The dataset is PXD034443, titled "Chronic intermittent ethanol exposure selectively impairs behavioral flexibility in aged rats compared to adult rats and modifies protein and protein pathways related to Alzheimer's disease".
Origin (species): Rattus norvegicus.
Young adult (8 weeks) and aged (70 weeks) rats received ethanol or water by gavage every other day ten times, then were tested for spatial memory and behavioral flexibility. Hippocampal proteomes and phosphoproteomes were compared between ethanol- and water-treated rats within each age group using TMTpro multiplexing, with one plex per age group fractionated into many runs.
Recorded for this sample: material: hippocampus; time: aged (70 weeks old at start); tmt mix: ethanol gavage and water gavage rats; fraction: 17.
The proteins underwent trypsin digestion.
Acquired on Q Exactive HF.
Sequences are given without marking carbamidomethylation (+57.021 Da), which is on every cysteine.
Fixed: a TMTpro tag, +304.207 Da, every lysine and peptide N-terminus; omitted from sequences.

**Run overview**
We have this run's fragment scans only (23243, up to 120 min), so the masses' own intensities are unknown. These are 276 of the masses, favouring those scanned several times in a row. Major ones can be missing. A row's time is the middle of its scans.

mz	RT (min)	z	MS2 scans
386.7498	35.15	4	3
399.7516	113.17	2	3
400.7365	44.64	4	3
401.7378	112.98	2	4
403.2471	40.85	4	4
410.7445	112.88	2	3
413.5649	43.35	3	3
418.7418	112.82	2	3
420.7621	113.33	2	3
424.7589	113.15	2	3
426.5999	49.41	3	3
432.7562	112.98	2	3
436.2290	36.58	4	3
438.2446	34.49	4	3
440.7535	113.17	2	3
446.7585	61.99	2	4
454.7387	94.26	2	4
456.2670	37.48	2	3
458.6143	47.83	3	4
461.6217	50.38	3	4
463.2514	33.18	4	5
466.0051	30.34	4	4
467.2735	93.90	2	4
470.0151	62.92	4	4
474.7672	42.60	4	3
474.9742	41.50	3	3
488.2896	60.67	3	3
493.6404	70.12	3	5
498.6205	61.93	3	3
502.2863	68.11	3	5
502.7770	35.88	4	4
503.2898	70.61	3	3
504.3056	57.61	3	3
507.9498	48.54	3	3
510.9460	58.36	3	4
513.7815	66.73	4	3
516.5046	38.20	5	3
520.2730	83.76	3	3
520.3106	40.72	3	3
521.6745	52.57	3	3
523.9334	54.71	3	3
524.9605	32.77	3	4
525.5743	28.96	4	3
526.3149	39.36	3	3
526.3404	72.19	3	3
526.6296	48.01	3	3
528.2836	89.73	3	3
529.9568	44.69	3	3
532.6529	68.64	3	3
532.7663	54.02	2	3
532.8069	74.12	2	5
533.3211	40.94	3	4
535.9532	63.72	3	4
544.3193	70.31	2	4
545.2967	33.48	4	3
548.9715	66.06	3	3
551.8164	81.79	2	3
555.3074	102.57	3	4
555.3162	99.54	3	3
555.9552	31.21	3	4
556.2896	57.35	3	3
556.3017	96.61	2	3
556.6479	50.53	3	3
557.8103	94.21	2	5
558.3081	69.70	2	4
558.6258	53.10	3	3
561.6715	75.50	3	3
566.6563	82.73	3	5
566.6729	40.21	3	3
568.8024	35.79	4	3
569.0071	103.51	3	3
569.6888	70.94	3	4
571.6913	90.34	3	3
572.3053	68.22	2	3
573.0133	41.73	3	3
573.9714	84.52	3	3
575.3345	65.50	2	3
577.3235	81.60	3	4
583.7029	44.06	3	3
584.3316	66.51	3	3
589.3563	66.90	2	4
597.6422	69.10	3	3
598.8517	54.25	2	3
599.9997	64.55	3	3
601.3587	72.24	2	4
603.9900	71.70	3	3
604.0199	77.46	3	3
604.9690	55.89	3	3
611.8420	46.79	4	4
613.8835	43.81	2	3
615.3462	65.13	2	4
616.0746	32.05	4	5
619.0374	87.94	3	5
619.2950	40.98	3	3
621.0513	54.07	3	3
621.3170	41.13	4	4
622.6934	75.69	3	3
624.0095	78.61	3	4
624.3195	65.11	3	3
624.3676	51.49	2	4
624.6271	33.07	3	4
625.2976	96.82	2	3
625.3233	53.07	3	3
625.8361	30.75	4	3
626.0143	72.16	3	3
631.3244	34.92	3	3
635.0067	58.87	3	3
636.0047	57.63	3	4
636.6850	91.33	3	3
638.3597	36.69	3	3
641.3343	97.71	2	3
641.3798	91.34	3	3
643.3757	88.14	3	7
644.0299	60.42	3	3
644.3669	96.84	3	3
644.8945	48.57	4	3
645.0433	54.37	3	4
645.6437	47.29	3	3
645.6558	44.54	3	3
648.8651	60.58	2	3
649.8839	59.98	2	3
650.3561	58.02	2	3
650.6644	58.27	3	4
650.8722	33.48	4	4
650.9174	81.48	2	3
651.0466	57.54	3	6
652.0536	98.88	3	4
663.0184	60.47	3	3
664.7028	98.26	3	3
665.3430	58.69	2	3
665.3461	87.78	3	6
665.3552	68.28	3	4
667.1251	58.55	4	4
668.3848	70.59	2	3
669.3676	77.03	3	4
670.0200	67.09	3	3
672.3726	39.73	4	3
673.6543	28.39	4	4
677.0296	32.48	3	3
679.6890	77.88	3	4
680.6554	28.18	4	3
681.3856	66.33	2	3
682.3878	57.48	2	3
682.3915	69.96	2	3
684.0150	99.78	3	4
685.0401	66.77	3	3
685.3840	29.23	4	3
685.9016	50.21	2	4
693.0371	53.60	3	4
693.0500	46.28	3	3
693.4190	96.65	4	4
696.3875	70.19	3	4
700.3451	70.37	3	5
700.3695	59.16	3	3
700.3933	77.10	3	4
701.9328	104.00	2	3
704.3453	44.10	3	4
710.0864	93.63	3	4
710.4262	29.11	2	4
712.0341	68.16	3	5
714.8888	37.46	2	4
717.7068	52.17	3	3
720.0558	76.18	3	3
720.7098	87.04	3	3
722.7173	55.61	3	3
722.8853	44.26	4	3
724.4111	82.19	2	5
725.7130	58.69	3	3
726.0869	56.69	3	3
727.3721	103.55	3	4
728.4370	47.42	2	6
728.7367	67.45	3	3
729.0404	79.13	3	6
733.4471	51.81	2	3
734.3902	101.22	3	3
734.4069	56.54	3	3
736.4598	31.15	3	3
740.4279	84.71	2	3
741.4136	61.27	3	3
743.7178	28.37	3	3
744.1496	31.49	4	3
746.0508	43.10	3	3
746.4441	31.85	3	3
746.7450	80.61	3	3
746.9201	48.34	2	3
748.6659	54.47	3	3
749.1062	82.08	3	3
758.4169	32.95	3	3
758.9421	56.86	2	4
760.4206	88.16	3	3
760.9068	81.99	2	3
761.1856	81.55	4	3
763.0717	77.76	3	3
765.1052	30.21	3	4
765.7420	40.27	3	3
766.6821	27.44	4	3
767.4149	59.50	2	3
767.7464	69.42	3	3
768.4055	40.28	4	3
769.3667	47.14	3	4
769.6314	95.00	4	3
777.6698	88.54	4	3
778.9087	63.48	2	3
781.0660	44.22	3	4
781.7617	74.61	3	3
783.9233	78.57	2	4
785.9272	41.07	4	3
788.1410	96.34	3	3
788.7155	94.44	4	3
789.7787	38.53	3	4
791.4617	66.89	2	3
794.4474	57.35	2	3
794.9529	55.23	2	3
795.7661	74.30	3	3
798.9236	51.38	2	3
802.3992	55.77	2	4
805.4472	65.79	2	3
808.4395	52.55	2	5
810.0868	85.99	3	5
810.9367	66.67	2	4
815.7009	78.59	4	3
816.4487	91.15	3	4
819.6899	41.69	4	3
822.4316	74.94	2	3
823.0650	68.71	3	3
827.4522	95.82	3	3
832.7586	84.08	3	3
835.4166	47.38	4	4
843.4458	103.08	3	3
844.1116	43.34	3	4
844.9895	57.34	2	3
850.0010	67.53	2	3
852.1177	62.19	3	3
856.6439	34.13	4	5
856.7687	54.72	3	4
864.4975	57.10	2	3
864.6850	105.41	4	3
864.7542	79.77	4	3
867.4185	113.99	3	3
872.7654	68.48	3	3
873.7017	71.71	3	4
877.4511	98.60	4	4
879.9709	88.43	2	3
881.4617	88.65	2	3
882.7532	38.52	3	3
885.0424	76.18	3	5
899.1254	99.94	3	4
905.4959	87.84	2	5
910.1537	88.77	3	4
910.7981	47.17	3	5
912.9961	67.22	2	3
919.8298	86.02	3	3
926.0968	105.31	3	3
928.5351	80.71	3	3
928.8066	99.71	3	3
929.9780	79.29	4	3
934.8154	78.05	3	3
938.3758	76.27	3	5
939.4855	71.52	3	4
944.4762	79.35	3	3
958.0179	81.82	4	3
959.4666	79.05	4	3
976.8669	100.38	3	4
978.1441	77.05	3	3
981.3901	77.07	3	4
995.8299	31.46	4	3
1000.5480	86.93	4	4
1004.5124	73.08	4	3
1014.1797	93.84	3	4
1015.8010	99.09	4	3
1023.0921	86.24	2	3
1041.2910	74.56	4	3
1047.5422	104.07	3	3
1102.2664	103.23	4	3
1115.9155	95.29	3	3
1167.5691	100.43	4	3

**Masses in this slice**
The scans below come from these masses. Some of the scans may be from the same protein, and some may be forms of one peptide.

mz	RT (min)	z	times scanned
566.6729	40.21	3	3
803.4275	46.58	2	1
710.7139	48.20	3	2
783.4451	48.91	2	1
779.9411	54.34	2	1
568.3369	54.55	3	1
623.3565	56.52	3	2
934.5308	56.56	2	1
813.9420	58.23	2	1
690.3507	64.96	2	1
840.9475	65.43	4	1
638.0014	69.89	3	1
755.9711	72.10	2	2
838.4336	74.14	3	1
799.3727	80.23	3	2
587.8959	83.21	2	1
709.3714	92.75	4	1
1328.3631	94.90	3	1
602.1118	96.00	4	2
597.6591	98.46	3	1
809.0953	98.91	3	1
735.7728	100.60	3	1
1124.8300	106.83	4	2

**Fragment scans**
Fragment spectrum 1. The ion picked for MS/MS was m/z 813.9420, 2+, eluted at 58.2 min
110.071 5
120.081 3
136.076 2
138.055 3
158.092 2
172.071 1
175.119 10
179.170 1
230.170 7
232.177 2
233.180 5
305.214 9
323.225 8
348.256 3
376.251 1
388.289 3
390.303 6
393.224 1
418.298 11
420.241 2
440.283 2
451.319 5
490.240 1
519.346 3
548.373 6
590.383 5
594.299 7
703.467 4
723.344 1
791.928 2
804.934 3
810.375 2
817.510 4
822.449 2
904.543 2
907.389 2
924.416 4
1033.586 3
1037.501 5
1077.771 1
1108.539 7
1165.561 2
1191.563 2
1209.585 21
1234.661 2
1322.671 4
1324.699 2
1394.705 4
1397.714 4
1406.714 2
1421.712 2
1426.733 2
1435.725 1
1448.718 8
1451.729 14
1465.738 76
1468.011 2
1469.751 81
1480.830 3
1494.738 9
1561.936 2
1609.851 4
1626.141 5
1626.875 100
Ranking:
  ITALNSESNFAR, secure
What each peak is:
ion	m/z
y1	175.119
y3	393.224
y5	594.299
y6	723.344
y7	810.375
y8	924.416
y9	1037.501
y10	1108.539
y11	1209.585
b1	418.298
b2	519.346
b3	590.383
b4	703.467
b5	817.510
b6	904.543
b7	1033.586
b9	1234.661
y1-NH3	158.092
y4-NH3	490.240
y8-NH3	907.389
a1	390.303
prec-H2O++	804.934
prec	1626.875
Imm-F	120.081
whole tag	305.214

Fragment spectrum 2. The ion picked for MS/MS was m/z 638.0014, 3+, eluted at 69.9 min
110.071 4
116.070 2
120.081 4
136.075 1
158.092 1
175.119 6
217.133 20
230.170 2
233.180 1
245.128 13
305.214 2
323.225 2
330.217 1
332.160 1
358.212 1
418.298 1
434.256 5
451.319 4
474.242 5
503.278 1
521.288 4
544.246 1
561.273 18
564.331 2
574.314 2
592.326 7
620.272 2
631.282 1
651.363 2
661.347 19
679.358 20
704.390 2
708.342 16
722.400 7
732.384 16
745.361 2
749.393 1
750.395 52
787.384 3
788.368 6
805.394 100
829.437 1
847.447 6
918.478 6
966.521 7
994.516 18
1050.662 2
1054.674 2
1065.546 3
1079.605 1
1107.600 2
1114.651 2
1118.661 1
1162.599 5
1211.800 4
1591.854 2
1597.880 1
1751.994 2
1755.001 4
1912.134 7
Ranking:
  ESASAPFIPFSGGGQR, secure
What each peak is:
ion	m/z
y1	175.119
y5	474.242
y6	561.273
y7	708.342
y8	805.394
y9	918.478
y10	1065.546
y11	1162.599
b1	434.256
b2	521.288
b3	592.326
b4	679.358
b5	750.395
b6	847.447
b7	994.516
b8	1107.600
y1-NH3	158.092
y6-NH3	544.246
y8-H2O	787.384
y8-NH3	788.368
b2-H2O	503.278
b3-H2O	574.314
b4-H2O	661.347
b5-H2O	732.384
b6-H2O	829.437
a3	564.331
a4	651.363
a5	722.400
a7	966.521
a8	1079.605
int. PF-CO	217.133
int. PF	245.128
int. PFS	332.160
int. PFI	358.212
Imm-F	120.081
whole tag	305.214

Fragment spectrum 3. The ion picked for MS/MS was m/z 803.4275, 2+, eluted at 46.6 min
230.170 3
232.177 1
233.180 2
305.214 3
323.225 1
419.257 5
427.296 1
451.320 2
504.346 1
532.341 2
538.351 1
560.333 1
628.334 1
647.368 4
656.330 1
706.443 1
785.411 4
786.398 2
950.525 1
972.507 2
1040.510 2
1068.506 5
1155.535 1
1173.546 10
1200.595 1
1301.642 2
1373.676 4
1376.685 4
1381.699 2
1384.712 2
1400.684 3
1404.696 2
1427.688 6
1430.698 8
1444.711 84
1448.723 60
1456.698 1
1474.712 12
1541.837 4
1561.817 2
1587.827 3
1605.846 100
Ranking:
  TNNPWESK plus a sodium ion in place of a proton (+21.982 Da), site not determined, uncertain
What each peak is:
ion	m/z
y1	451.320
y2	538.351
y5	972.507
y7	1200.595
b6	1068.506
b7	1155.535
a6	1040.510
prec	1605.846
whole tag	305.214

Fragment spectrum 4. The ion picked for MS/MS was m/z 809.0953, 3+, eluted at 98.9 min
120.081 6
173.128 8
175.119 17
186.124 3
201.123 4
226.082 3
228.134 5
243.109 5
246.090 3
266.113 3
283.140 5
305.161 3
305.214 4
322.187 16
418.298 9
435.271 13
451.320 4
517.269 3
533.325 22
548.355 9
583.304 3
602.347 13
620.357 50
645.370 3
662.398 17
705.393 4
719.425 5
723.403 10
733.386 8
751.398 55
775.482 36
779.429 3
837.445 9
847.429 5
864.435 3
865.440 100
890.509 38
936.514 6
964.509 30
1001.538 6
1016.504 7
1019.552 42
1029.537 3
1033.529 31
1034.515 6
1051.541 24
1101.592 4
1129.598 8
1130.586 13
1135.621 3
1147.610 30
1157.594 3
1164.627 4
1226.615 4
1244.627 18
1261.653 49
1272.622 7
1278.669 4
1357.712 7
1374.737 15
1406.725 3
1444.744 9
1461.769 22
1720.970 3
Ranking:
  LDSMNVSLNQEDLNLLFR, secure
What each peak is:
ion	m/z
y1	175.119
y2	322.187
y3	435.271
y4	548.355
y5	662.398
y6	775.482
y7	890.509
y8	1019.552
y9	1147.610
y10	1261.653
y11	1374.737
y12	1461.769
b1	418.298
b2	533.325
b3	620.357
b4	751.398
b5	865.440
b6	964.509
b7	1051.541
b8	1164.627
b9	1278.669
b10	1406.725
y2-NH3	305.161
y5-NH3	645.370
y8-H2O	1001.538
y9-H2O	1129.598
y9-NH3	1130.586
y10-NH3	1244.627
y11-NH3	1357.712
y12-NH3	1444.744
b3-H2O	602.347
b4-H2O	733.386
b5-H2O	847.429
b7-H2O	1033.529
b7-NH3	1034.515
a4	723.403
a5	837.445
a6	936.514
int. SL-CO	173.128
int. SL	201.123
int. LN	228.134
int. NQ	243.109
int. MN	246.090
Imm-F	120.081
whole tag	305.214

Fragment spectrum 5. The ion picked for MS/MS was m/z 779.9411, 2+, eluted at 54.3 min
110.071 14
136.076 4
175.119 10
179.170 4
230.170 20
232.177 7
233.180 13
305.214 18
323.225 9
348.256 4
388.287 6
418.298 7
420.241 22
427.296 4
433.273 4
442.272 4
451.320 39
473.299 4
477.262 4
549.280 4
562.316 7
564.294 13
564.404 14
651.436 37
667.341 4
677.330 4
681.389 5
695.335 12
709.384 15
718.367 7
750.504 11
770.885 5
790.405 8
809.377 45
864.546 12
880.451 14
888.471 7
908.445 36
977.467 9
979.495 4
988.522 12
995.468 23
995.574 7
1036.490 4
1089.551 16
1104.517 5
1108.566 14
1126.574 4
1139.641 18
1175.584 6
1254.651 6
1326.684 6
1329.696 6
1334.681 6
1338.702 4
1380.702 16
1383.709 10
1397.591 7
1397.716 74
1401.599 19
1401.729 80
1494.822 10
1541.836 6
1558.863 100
Ranking:
  DGSMNVSLK, secure
What each peak is:
ion	m/z
y1	451.320
y2	564.404
y3	651.436
y4	750.504
y5	864.546
y8	1139.641
b1	420.241
b2	477.262
b3	564.294
b4	695.335
b5	809.377
b6	908.445
b8	1108.566
b4-H2O	677.330
b7-H2O	977.467
a4	667.341
a6	880.451
whole tag	305.214

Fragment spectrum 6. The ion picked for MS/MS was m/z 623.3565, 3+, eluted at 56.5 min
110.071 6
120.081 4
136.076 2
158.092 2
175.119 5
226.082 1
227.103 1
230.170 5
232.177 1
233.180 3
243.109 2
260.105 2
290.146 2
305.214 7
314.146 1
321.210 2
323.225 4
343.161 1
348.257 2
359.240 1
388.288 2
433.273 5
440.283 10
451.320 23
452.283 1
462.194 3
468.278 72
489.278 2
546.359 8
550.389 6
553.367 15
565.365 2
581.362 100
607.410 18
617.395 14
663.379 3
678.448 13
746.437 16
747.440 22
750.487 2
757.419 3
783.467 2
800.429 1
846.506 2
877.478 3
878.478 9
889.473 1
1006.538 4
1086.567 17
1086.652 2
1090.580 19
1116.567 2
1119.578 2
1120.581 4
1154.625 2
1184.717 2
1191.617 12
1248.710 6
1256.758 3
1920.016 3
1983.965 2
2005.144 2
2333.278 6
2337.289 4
Ranking:
  QLAEMQNAAGVK, secure
What each peak is:
ion	m/z
y1	451.320
y2	550.389
y3	607.410
y4	678.448
b1	433.273
b2	546.359
b3	617.395
b4	746.437
b5	877.478
b7	1119.578
y6-NH3	846.506
int. QNA	314.146
whole tag	305.214

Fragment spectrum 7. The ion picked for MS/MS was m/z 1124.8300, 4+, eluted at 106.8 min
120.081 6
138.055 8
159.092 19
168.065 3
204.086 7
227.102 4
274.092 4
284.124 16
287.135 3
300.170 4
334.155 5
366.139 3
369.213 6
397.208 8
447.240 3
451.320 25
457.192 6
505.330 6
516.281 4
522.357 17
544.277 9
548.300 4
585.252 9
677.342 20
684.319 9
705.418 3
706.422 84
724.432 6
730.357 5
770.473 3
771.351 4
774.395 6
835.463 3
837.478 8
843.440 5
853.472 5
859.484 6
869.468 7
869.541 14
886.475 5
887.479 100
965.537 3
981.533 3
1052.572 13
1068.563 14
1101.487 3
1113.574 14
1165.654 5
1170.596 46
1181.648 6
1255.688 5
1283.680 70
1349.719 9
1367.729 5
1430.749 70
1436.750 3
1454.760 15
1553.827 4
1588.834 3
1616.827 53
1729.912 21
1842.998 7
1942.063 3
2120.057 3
Ranking:
  GGEEPLPEGLFWLLVTGQMPTEEQVSWLSQEW[+15.9949]AK, secure
What each peak is:
ion	m/z
y1	451.320
y2	522.357
y3	724.432
y4	853.472
y5	981.533
y6	1068.563
y7	1181.648
y8	1367.729
y9	1454.760
y10	1553.827
b3	548.300
b4	677.342
b5	774.395
b6	887.479
b8	1113.574
b9	1170.596
b10	1283.680
b11	1430.749
b12	1616.827
b13	1729.912
b14	1842.998
b15	1942.063
y2-NH3	505.330
y3-H2O	706.422
y4-H2O	835.463
y8-H2O	1349.719
y9-H2O	1436.750
y15-H2O	2120.057
b6-H2O	869.468
a6	859.484
a10	1255.688
a12	1588.834
int. EP	227.102
int. PEG	284.124
int. TGQ	287.135
int. WL	300.170
int. FW	334.155
int. LPEG	397.208
int. LFW	447.240
int. PTEE	457.192
int. PEGLF	544.277
int. PTEEQ	585.252
int. PTEEQV	684.319
int. PEGLFW	730.357
Imm-F	120.081
Imm-W	159.092

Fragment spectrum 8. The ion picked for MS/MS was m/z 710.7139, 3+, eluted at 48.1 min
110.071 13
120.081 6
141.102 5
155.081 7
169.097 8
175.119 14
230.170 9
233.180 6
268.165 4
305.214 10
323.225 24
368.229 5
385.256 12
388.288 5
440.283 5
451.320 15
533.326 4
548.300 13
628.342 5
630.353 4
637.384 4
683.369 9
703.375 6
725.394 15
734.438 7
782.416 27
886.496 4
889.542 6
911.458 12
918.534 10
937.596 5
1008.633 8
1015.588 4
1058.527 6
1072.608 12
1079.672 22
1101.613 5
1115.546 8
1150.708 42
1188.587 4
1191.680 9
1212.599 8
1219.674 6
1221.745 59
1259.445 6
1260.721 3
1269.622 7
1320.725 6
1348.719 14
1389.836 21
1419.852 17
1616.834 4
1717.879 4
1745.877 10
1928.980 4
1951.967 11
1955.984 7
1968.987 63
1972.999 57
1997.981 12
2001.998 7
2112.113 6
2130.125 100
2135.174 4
Ranking:
  RGELTGPGFEGPGGEPIR, secure
What each peak is:
ion	m/z
y1	175.119
y3	385.256
y6	628.342
y7	725.394
y8	782.416
y9	911.458
y10	1058.527
y11	1115.546
y12	1212.599
y13	1269.622
b6	918.534
b7	1015.588
b8	1072.608
b9	1219.674
b10	1348.719
b11++	703.375
b14	1616.834
b15	1745.877
y3-NH3	368.229
b3-NH3	630.353
a9	1191.680
a10	1320.725
a15	1717.879
prec	2130.125
Imm-F	120.081
whole tag	305.214

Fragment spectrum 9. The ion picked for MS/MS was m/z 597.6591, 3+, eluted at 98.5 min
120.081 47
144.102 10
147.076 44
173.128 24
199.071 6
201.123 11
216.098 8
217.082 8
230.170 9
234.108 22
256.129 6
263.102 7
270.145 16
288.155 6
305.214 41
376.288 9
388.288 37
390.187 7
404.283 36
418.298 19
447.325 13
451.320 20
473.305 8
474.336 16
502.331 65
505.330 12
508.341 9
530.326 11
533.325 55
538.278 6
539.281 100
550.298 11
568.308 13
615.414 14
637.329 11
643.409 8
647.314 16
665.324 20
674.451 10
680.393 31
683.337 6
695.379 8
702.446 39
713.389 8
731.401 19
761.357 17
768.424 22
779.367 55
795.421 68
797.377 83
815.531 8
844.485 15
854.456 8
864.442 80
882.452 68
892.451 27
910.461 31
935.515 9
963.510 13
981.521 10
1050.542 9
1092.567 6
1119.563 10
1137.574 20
Ranking: unidentified

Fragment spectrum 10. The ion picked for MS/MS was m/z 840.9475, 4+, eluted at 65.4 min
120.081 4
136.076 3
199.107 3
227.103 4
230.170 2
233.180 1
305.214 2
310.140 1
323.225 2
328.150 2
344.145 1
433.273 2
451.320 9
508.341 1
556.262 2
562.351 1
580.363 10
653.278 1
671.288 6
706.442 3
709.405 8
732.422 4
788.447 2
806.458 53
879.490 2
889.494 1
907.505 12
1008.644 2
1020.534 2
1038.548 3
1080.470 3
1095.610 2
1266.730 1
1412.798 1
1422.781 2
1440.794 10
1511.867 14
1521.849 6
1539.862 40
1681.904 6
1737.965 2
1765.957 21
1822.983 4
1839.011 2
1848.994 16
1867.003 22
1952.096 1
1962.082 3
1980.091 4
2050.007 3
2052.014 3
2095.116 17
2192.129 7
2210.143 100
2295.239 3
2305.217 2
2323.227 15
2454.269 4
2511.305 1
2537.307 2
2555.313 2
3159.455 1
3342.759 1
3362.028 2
Ranking:
  KRDEESSVPETIDDLMTPEEK, secure
What each peak is:
ion	m/z
y1	451.320
y2	580.363
y3	709.405
y4	806.458
y5	907.505
y6	1038.548
b3	1008.644
b5	1266.730
b7	1440.794
b8	1539.862
b10	1765.957
b11	1867.003
b12	1980.091
b13	2095.116
b14	2210.143
b15	2323.227
b16	2454.269
b17	2555.313
y2-H2O	562.351
y4-H2O	788.447
y5-H2O	889.494
y6-H2O	1020.534
b7-H2O	1422.781
b8-H2O	1521.849
b11-H2O	1848.994
b12-H2O	1962.082
b14-H2O	2192.129
b15-H2O	2305.217
b17-H2O	2537.307
a7	1412.798
a8	1511.867
a10	1737.965
a11	1839.011
a12	1952.096
a15	2295.239
int. TP	199.107
int. PE	227.103
int. PET-H2O	310.140
int. PET	328.150
int. IDD	344.145
int. PETID	556.262
int. PETIDD	671.288
whole tag	305.214

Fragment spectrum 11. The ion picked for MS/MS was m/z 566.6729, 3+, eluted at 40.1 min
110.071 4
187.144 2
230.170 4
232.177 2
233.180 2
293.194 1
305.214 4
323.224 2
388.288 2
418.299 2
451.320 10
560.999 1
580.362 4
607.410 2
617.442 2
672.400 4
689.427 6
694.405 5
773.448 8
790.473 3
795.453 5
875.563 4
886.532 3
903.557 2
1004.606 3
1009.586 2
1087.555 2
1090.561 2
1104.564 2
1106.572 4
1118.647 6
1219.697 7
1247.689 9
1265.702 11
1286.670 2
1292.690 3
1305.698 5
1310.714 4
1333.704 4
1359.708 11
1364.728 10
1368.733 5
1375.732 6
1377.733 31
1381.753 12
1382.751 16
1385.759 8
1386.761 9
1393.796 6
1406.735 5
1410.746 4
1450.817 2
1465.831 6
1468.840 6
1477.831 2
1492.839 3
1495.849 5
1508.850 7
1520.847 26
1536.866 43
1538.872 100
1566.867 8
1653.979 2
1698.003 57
Ranking:
  LRDTLTNEK, probable
What each peak is:
ion	m/z
y1	451.320
y2	580.362
y3	694.405
y4	795.453
y6	1009.586
b1	418.299
b3	689.427
b4	790.473
b5	903.557
b6	1004.606
b7	1118.647
b8	1247.689
b3-NH3	672.400
b4-NH3	773.448
b5-NH3	886.532
a5	875.563
a8	1219.697
prec-NH3+++	560.999
prec	1698.003
whole tag	305.214

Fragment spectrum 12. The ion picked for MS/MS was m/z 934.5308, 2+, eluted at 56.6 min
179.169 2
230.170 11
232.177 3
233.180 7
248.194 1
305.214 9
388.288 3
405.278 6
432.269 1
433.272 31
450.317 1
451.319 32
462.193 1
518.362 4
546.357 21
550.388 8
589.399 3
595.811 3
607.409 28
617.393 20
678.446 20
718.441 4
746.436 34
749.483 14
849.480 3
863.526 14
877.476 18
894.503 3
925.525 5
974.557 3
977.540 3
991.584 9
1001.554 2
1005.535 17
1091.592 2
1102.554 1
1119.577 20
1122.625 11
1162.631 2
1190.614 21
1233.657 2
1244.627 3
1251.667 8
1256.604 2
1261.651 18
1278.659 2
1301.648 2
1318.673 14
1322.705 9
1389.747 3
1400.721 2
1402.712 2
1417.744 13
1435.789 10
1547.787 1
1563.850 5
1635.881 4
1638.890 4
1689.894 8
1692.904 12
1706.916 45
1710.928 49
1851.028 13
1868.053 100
The same neutral mass as scan 6, in a different charge state and at about the same time. Shared peaks include scan 6's b3, b4, b5, b7, y1, y2, y3 and y4.
Ranking:
  QLAEMQNAAGVK, secure
What each peak is:
ion	m/z
y1	451.319
y2	550.388
y3	607.409
y4	678.446
y5	749.483
y6	863.526
y6++	432.269
y7	991.584
y8	1122.625
y9	1251.667
y10	1322.705
y11	1435.789
b1	433.272
b2	546.357
b3	617.393
b4	746.436
b5	877.476
b6	1005.535
b7	1119.577
b8	1190.614
b9	1261.651
b10	1318.673
b11	1417.744
y7-NH3	974.557
y9-H2O	1233.657
b7-NH3	1102.554
b9-NH3	1244.627
b10-NH3	1301.648
b11-NH3	1400.721
a1	405.278
a2	518.362
a3	589.399
a4	718.441
a5	849.480
a6	977.540
a11	1389.747
prec-H2O++	925.525
prec	1868.053
whole tag	305.214

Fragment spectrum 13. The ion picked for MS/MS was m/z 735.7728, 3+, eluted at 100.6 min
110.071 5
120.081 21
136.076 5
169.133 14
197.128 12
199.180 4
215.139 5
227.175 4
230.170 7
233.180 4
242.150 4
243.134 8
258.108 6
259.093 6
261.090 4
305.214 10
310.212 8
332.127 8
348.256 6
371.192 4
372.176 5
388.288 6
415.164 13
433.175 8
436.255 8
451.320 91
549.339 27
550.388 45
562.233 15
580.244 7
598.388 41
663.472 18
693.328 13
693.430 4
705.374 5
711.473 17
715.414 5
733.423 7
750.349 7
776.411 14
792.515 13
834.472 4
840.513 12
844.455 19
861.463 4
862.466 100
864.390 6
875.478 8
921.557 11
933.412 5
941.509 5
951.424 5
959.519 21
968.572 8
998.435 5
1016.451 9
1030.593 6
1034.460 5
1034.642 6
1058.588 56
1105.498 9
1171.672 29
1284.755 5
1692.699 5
Ranking:
  MLPSEPVLLEELVK, secure
What each peak is:
ion	m/z
y1	451.320
y2	550.388
y3	663.472
y4	792.515
y5	921.557
y6	1034.642
b1	436.255
b2	549.339
b4	733.423
b5	862.466
b6	959.519
b7	1058.588
b8	1171.672
b9	1284.755
b4-H2O	715.414
b5-H2O	844.455
b6-H2O	941.509
a5	834.472
a7	1030.593
int. PV-CO	169.133
int. PV	197.128
int. LL-CO	199.180
int. LE-CO	215.139
int. LL	227.175
int. LE	243.134
int. EE	259.093
int. PVL	310.212
int. LEE	372.176
whole tag	305.214

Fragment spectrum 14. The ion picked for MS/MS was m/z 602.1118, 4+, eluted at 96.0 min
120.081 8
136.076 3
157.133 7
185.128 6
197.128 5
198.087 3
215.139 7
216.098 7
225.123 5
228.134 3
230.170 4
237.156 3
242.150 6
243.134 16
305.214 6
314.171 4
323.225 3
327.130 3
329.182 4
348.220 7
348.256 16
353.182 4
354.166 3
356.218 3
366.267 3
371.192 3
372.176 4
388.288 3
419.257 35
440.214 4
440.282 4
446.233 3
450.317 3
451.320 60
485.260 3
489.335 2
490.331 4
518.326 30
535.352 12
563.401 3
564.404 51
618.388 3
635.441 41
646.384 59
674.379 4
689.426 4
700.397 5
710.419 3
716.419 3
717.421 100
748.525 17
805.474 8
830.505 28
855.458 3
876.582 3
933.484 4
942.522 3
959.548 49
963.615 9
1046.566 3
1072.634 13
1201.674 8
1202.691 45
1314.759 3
Ranking:
  NVQALEIELQSQLALK, secure
What each peak is:
ion	m/z
y1	451.320
y2	564.404
y3	635.441
y4	748.525
y5	876.582
y6	963.615
b1	419.257
b2	518.326
b3	646.384
b4	717.421
b5	830.505
b6	959.548
b7	1072.634
b8	1201.674
b9	1314.759
b4-NH3	700.397
b6-NH3	942.522
a2	490.331
a3	618.388
a4	689.426
int. AL-CO	157.133
int. AL	185.128
int. QS-H2O	198.087
int. LE-CO	215.139
int. QS	216.098
int. LE-H2O	225.123
int. VQ	228.134
int. LQ	242.150
int. LE	243.134
int. ALE	314.171
int. LQS	329.182
int. ELQ-H2O	353.182
int. EIE-H2O	354.166
int. LEI	356.218
int. ELQ	371.192
int. EIE	372.176
int. LEIE	485.260
whole tag	305.214

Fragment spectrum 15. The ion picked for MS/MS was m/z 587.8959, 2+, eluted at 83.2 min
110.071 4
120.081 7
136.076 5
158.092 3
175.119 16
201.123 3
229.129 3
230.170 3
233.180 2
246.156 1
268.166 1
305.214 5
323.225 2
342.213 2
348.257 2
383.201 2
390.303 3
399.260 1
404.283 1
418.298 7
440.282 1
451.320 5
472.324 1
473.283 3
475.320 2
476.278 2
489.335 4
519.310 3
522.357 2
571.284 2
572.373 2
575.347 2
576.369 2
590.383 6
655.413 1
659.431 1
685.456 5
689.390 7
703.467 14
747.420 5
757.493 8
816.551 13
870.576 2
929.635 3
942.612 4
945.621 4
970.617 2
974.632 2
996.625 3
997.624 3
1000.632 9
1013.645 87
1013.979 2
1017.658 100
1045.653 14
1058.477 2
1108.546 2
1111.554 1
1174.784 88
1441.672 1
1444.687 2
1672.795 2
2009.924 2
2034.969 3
Ranking:
  IATLLLAR, secure
What each peak is:
ion	m/z
y1	175.119
y2	246.156
y4	472.324
y7	757.493
b1	418.298
b2	489.335
b3	590.383
b4	703.467
b5	816.551
b6	929.635
y1-NH3	158.092
y2-NH3	229.129
y3-NH3	342.213
b3-H2O	572.373
b4-H2O	685.456
a1	390.303
prec	1174.784
whole tag	305.214

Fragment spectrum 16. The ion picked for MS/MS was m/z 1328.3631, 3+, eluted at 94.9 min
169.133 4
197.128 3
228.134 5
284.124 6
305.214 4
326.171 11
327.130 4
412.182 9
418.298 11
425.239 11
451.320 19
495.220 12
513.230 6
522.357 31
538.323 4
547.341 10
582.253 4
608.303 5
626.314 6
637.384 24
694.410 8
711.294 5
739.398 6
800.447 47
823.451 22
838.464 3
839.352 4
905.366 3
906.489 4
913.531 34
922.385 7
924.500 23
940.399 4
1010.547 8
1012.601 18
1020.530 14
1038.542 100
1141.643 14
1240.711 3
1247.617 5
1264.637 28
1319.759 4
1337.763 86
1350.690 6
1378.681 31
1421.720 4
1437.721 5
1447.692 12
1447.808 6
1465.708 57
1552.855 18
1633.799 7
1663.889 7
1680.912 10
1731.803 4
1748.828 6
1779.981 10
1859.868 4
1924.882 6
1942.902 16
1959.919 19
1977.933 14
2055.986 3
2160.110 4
Ranking:
  IEFETNPENSPADQTLIVQSQPVEVIYDAK, secure
What each peak is:
ion	m/z
y1	451.320
y2	522.357
y3	637.384
y4	800.447
y5	913.531
y6	1012.601
y7	1141.643
y8	1240.711
y9	1337.763
y11	1552.855
y12	1680.912
y13	1779.981
b1	418.298
b2	547.341
b3	694.410
b4	823.451
b5	924.500
b6	1038.542
b8	1264.637
b9	1378.681
b10	1465.708
b12	1633.799
b13	1748.828
b15	1977.933
y9-H2O	1319.759
y10-H2O	1447.808
y12-NH3	1663.889
b5-H2O	906.489
b6-H2O	1020.530
b8-NH3	1247.617
b10-H2O	1447.692
b13-NH3	1731.803
b14-NH3	1859.868
b15-H2O	1959.919
a6	1010.547
a9	1350.690
a10	1437.721
int. PV-CO	169.133
int. PV	197.128
int. VQ	228.134
int. PAD	284.124
int. PVE	326.171
int. PADQ	412.182
int. PVEV	425.239
int. PADQT	513.230
int. PVEVI	538.323
int. PADQTL	626.314
whole tag	305.214

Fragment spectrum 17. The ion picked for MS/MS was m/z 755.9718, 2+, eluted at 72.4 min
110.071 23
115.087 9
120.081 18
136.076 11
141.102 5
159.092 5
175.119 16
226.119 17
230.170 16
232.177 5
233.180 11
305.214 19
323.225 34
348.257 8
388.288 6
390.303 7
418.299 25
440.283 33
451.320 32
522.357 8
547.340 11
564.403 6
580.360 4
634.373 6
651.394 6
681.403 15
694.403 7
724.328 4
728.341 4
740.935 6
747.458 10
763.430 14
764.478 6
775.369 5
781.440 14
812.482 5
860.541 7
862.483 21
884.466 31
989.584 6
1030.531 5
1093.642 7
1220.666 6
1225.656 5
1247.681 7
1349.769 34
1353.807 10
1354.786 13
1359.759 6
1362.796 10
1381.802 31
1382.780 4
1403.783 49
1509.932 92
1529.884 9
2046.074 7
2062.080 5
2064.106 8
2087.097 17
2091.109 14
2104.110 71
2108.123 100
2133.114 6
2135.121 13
Ranking:
  ISEIIEAK, probable
What each peak is:
ion	m/z
y1	451.320
y2	522.357
y3	651.394
y4	764.478
y7	1093.642
b1	418.299
b3	634.373
b4	747.458
b5	860.541
b6	989.584
a1	390.303
whole tag	305.214

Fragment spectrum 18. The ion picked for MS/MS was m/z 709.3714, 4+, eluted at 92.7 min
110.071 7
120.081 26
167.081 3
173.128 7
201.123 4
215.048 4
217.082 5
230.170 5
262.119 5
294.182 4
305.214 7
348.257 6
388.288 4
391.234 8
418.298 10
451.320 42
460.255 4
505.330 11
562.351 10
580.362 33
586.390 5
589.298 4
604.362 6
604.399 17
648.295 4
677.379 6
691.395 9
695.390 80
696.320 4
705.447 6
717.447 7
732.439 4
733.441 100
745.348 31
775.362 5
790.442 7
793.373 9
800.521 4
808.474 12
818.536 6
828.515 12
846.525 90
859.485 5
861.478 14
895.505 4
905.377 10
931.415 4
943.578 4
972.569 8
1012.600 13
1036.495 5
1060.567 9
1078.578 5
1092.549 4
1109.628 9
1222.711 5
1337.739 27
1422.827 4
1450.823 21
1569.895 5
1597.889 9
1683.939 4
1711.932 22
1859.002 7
Ranking: no confident match

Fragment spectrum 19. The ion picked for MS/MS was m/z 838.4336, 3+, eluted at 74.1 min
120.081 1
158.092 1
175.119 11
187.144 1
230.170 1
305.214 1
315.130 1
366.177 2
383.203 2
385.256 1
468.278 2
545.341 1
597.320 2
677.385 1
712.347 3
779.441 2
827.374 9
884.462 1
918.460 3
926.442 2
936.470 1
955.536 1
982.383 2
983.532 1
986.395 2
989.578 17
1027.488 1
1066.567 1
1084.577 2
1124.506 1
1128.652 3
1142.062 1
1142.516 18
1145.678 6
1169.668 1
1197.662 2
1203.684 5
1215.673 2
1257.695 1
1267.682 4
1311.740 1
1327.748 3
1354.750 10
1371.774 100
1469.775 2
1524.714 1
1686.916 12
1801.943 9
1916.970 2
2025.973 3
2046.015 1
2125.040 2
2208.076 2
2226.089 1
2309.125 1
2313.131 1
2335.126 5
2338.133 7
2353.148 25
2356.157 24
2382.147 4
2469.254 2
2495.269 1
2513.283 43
Ranking:
  YEDDVTDPERPLSFGVTLR, secure
What each peak is:
ion	m/z
y1	175.119
y5	545.341
y7	779.441
y9	989.578
y10	1145.678
y12	1371.774
y15	1686.916
y16	1801.943
y17	1916.970
y18	2046.015
b1	468.278
b2	597.320
b3	712.347
b4	827.374
b5	926.442
b6	1027.488
b7	1142.516
b10	1524.714
b15	2025.973
b16	2125.040
b17	2226.089
y1-NH3	158.092
y10-NH3	1128.652
y11-NH3	1257.695
y12-NH3	1354.750
y12-H2O++	677.385
y13-NH3	1469.775
b7-H2O	1124.506
b17-H2O	2208.076
prec	2513.283
int. PER	383.203
Imm-F	120.081
whole tag	305.214

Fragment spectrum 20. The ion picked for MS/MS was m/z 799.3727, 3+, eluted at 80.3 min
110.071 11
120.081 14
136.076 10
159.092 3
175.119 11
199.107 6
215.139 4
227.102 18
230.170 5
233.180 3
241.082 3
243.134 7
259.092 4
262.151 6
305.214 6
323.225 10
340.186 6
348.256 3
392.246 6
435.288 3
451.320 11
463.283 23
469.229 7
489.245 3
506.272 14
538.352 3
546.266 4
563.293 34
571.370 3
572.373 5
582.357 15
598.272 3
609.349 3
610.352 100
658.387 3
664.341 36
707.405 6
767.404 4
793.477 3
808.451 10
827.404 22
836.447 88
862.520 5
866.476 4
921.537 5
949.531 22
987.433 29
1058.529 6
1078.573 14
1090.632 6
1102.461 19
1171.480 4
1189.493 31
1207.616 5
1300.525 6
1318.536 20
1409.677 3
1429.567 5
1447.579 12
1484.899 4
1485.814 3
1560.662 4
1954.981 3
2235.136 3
Ranking:
  SAFPELEESDCYTGPFSR, secure
What each peak is:
ion	m/z
y1	175.119
y2	262.151
y4	506.272
y5	563.293
y6	664.341
y7	827.404
y8	987.433
y9	1102.461
y10	1189.493
y11	1318.536
y12	1447.579
y13	1560.662
b1	392.246
b2	463.283
b3	610.352
b4	707.405
b5	836.447
b6	949.531
b7	1078.573
b8	1207.616
b10	1409.677
y4-NH3	489.245
y5-NH3	546.266
y10-H2O	1171.480
y11-H2O	1300.525
y12-H2O	1429.567
a2	435.288
a3	582.357
a5	808.451
a6	921.537
int. PE-CO	199.107
int. EL-CO	215.139
int. PE	227.102
int. EE-H2O	241.082
int. EL	243.134
int. EE	259.092
int. PEL	340.186
int. PELE	469.229
int. PELEE	598.272
Imm-F	120.081
Imm-Y	136.076
whole tag	305.214

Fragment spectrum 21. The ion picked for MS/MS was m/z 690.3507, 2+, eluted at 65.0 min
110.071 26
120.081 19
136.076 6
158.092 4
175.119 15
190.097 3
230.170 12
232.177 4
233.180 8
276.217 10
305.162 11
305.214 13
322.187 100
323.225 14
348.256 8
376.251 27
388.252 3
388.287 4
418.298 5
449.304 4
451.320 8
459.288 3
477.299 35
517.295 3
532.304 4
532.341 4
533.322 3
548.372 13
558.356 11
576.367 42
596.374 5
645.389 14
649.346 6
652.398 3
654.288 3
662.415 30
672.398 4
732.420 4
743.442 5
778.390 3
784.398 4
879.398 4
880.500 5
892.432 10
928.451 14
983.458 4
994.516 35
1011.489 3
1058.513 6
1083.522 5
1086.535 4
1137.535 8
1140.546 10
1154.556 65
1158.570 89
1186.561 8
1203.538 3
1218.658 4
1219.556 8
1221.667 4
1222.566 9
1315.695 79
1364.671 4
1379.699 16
Ranking:
  M[+15.9949]GSISFDFR, secure
What each peak is:
ion	m/z
y1	175.119
y2	322.187
y6	784.398
y8	928.451
b7	1058.513
y1-NH3	158.092
y2-NH3	305.162
y5-NH3	654.288
b3-CH4SO	532.304
b4-CH4SO	645.389
b5-CH4SO	732.420
b7-CH4SO	994.516
prec	1379.699
Imm-F	120.081
whole tag	305.214

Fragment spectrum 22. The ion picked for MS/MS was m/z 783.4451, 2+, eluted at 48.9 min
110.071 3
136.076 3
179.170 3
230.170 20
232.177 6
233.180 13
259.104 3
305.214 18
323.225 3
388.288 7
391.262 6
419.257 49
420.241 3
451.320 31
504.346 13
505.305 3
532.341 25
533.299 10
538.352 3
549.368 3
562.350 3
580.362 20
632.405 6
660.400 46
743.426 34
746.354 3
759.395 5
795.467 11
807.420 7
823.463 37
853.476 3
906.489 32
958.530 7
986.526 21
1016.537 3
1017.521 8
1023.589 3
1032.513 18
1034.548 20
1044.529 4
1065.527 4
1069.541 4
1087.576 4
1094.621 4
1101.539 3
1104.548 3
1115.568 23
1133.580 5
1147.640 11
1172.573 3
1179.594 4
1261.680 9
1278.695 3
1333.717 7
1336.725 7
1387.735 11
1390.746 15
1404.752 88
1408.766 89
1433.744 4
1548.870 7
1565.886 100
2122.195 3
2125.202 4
Ranking:
  NIQYYEK, secure
What each peak is:
ion	m/z
y1	451.320
y2	580.362
y3	743.426
y4	906.489
y5	1034.548
y6	1147.640
b1	419.257
b2	532.341
b3	660.400
b4	823.463
b5	986.526
b6	1115.568
y2-H2O	562.350
y5-H2O	1016.537
y5-NH3	1017.521
a1	391.262
a2	504.346
a3	632.405
a4	795.467
a5	958.530
a6	1087.576
prec	1565.886
Imm-Y	136.076
whole tag	305.214

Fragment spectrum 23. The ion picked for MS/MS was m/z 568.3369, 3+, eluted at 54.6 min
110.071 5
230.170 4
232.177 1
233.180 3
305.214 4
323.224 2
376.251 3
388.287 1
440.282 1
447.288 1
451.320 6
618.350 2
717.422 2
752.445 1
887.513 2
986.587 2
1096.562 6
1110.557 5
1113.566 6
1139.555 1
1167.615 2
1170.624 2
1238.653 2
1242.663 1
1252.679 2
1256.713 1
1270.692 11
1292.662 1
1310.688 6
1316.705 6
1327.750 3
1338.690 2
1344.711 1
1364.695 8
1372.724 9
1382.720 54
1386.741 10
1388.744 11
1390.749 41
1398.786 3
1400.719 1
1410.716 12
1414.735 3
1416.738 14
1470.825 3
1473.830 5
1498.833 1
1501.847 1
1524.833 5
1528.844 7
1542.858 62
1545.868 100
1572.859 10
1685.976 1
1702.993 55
Ranking:
  AANGVVLATEK + a sodium ion in place of a proton (+21.982 Da) (site open), uncertain
What each peak is:
ion	m/z
y1	451.320
y5	887.513
y6	986.587
y9	1256.713
y10	1327.750
b1	376.251
b2	447.288
b4	618.350
b5	717.422
b10	1252.679
prec	1702.993
whole tag	305.214

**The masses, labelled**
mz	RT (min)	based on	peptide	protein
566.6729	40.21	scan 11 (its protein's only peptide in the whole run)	LRDTLTNEK	Cacybp (rests on one peptide)
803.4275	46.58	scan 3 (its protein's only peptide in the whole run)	TNNPWESK, carrying a sodium ion in place of a proton (+21.982 Da) at an undetermined site (only a guess)	Mt-atp8, if the peptide is right (rests on one peptide)
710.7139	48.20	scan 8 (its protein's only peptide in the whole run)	RGELTGPGFEGPGGEPIR	Arhgef17 (rests on one peptide)
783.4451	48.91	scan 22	NIQYYEK	Snx30
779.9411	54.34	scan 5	DGSMNVSLK	Vps13c
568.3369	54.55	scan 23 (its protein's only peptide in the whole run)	AANGVVLATEK plus a sodium ion in place of a proton (+21.982 Da), site not determined (only a guess)	Psma2, if the peptide is right (rests on one peptide)
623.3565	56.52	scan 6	QLAEMQNAAGVK	Nrxn3
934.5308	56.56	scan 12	QLAEMQNAAGVK	Nrxn3
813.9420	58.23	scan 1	ITALNSESNFAR	Cs
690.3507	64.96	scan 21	M[+15.9949]GSISFDFR	Nrxn3
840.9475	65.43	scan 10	KRDEESSVPETIDDLMTPEEK	Vps13c
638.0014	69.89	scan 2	ESASAPFIPFSGGGQR	Aspscr1
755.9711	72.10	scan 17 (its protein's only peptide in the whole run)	ISEIIEAK	Dscam (rests on one peptide)
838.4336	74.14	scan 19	YEDDVTDPERPLSFGVTLR	Vps13c
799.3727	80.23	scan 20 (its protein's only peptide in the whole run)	SAFPELEESDCYTGPFSR	Ano3 (rests on one peptide)
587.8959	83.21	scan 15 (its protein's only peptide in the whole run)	IATLLLAR	Olig1 (rests on one peptide)
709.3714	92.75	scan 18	unknown	-
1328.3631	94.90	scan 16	IEFETNPENSPADQTLIVQSQPVEVIYDAK	Vps13c
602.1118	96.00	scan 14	NVQALEIELQSQLALK	KRT10 of Homo sapiens (or a close relative), a contaminant
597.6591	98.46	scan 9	unknown	-
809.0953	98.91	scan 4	LDSMNVSLNQEDLNLLFR	Vps13c
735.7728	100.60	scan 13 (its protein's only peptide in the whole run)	MLPSEPVLLEELVK	Wdr36 (rests on one peptide)
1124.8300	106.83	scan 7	GGEEPLPEGLFWLLVTGQMPTEEQVSWLSQEW[+15.9949]AK	Cs

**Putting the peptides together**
- Scans 1 and 7: 2 peptides of Citrate synthase, mitochondrial (Cs, Q8VHF5). These scans cover residues 110-143 and 172-183 of its 466 residues.
- Scans 4, 5, 10, 16 and 19: 5 peptides of Vacuolar protein sorting 13 homolog C (Vps13c, A0A8I5ZMR7). These scans cover residues 182-200, 461-481, 586-615, 1323-1340 and 1958-1966 of its 3718 residues.
- Scans 6, 12 and 21: 2 peptides of Neurexin-3 (Nrxn3, Q07310). These scans cover residues 472-480 and 629-640 of its 1578 residues.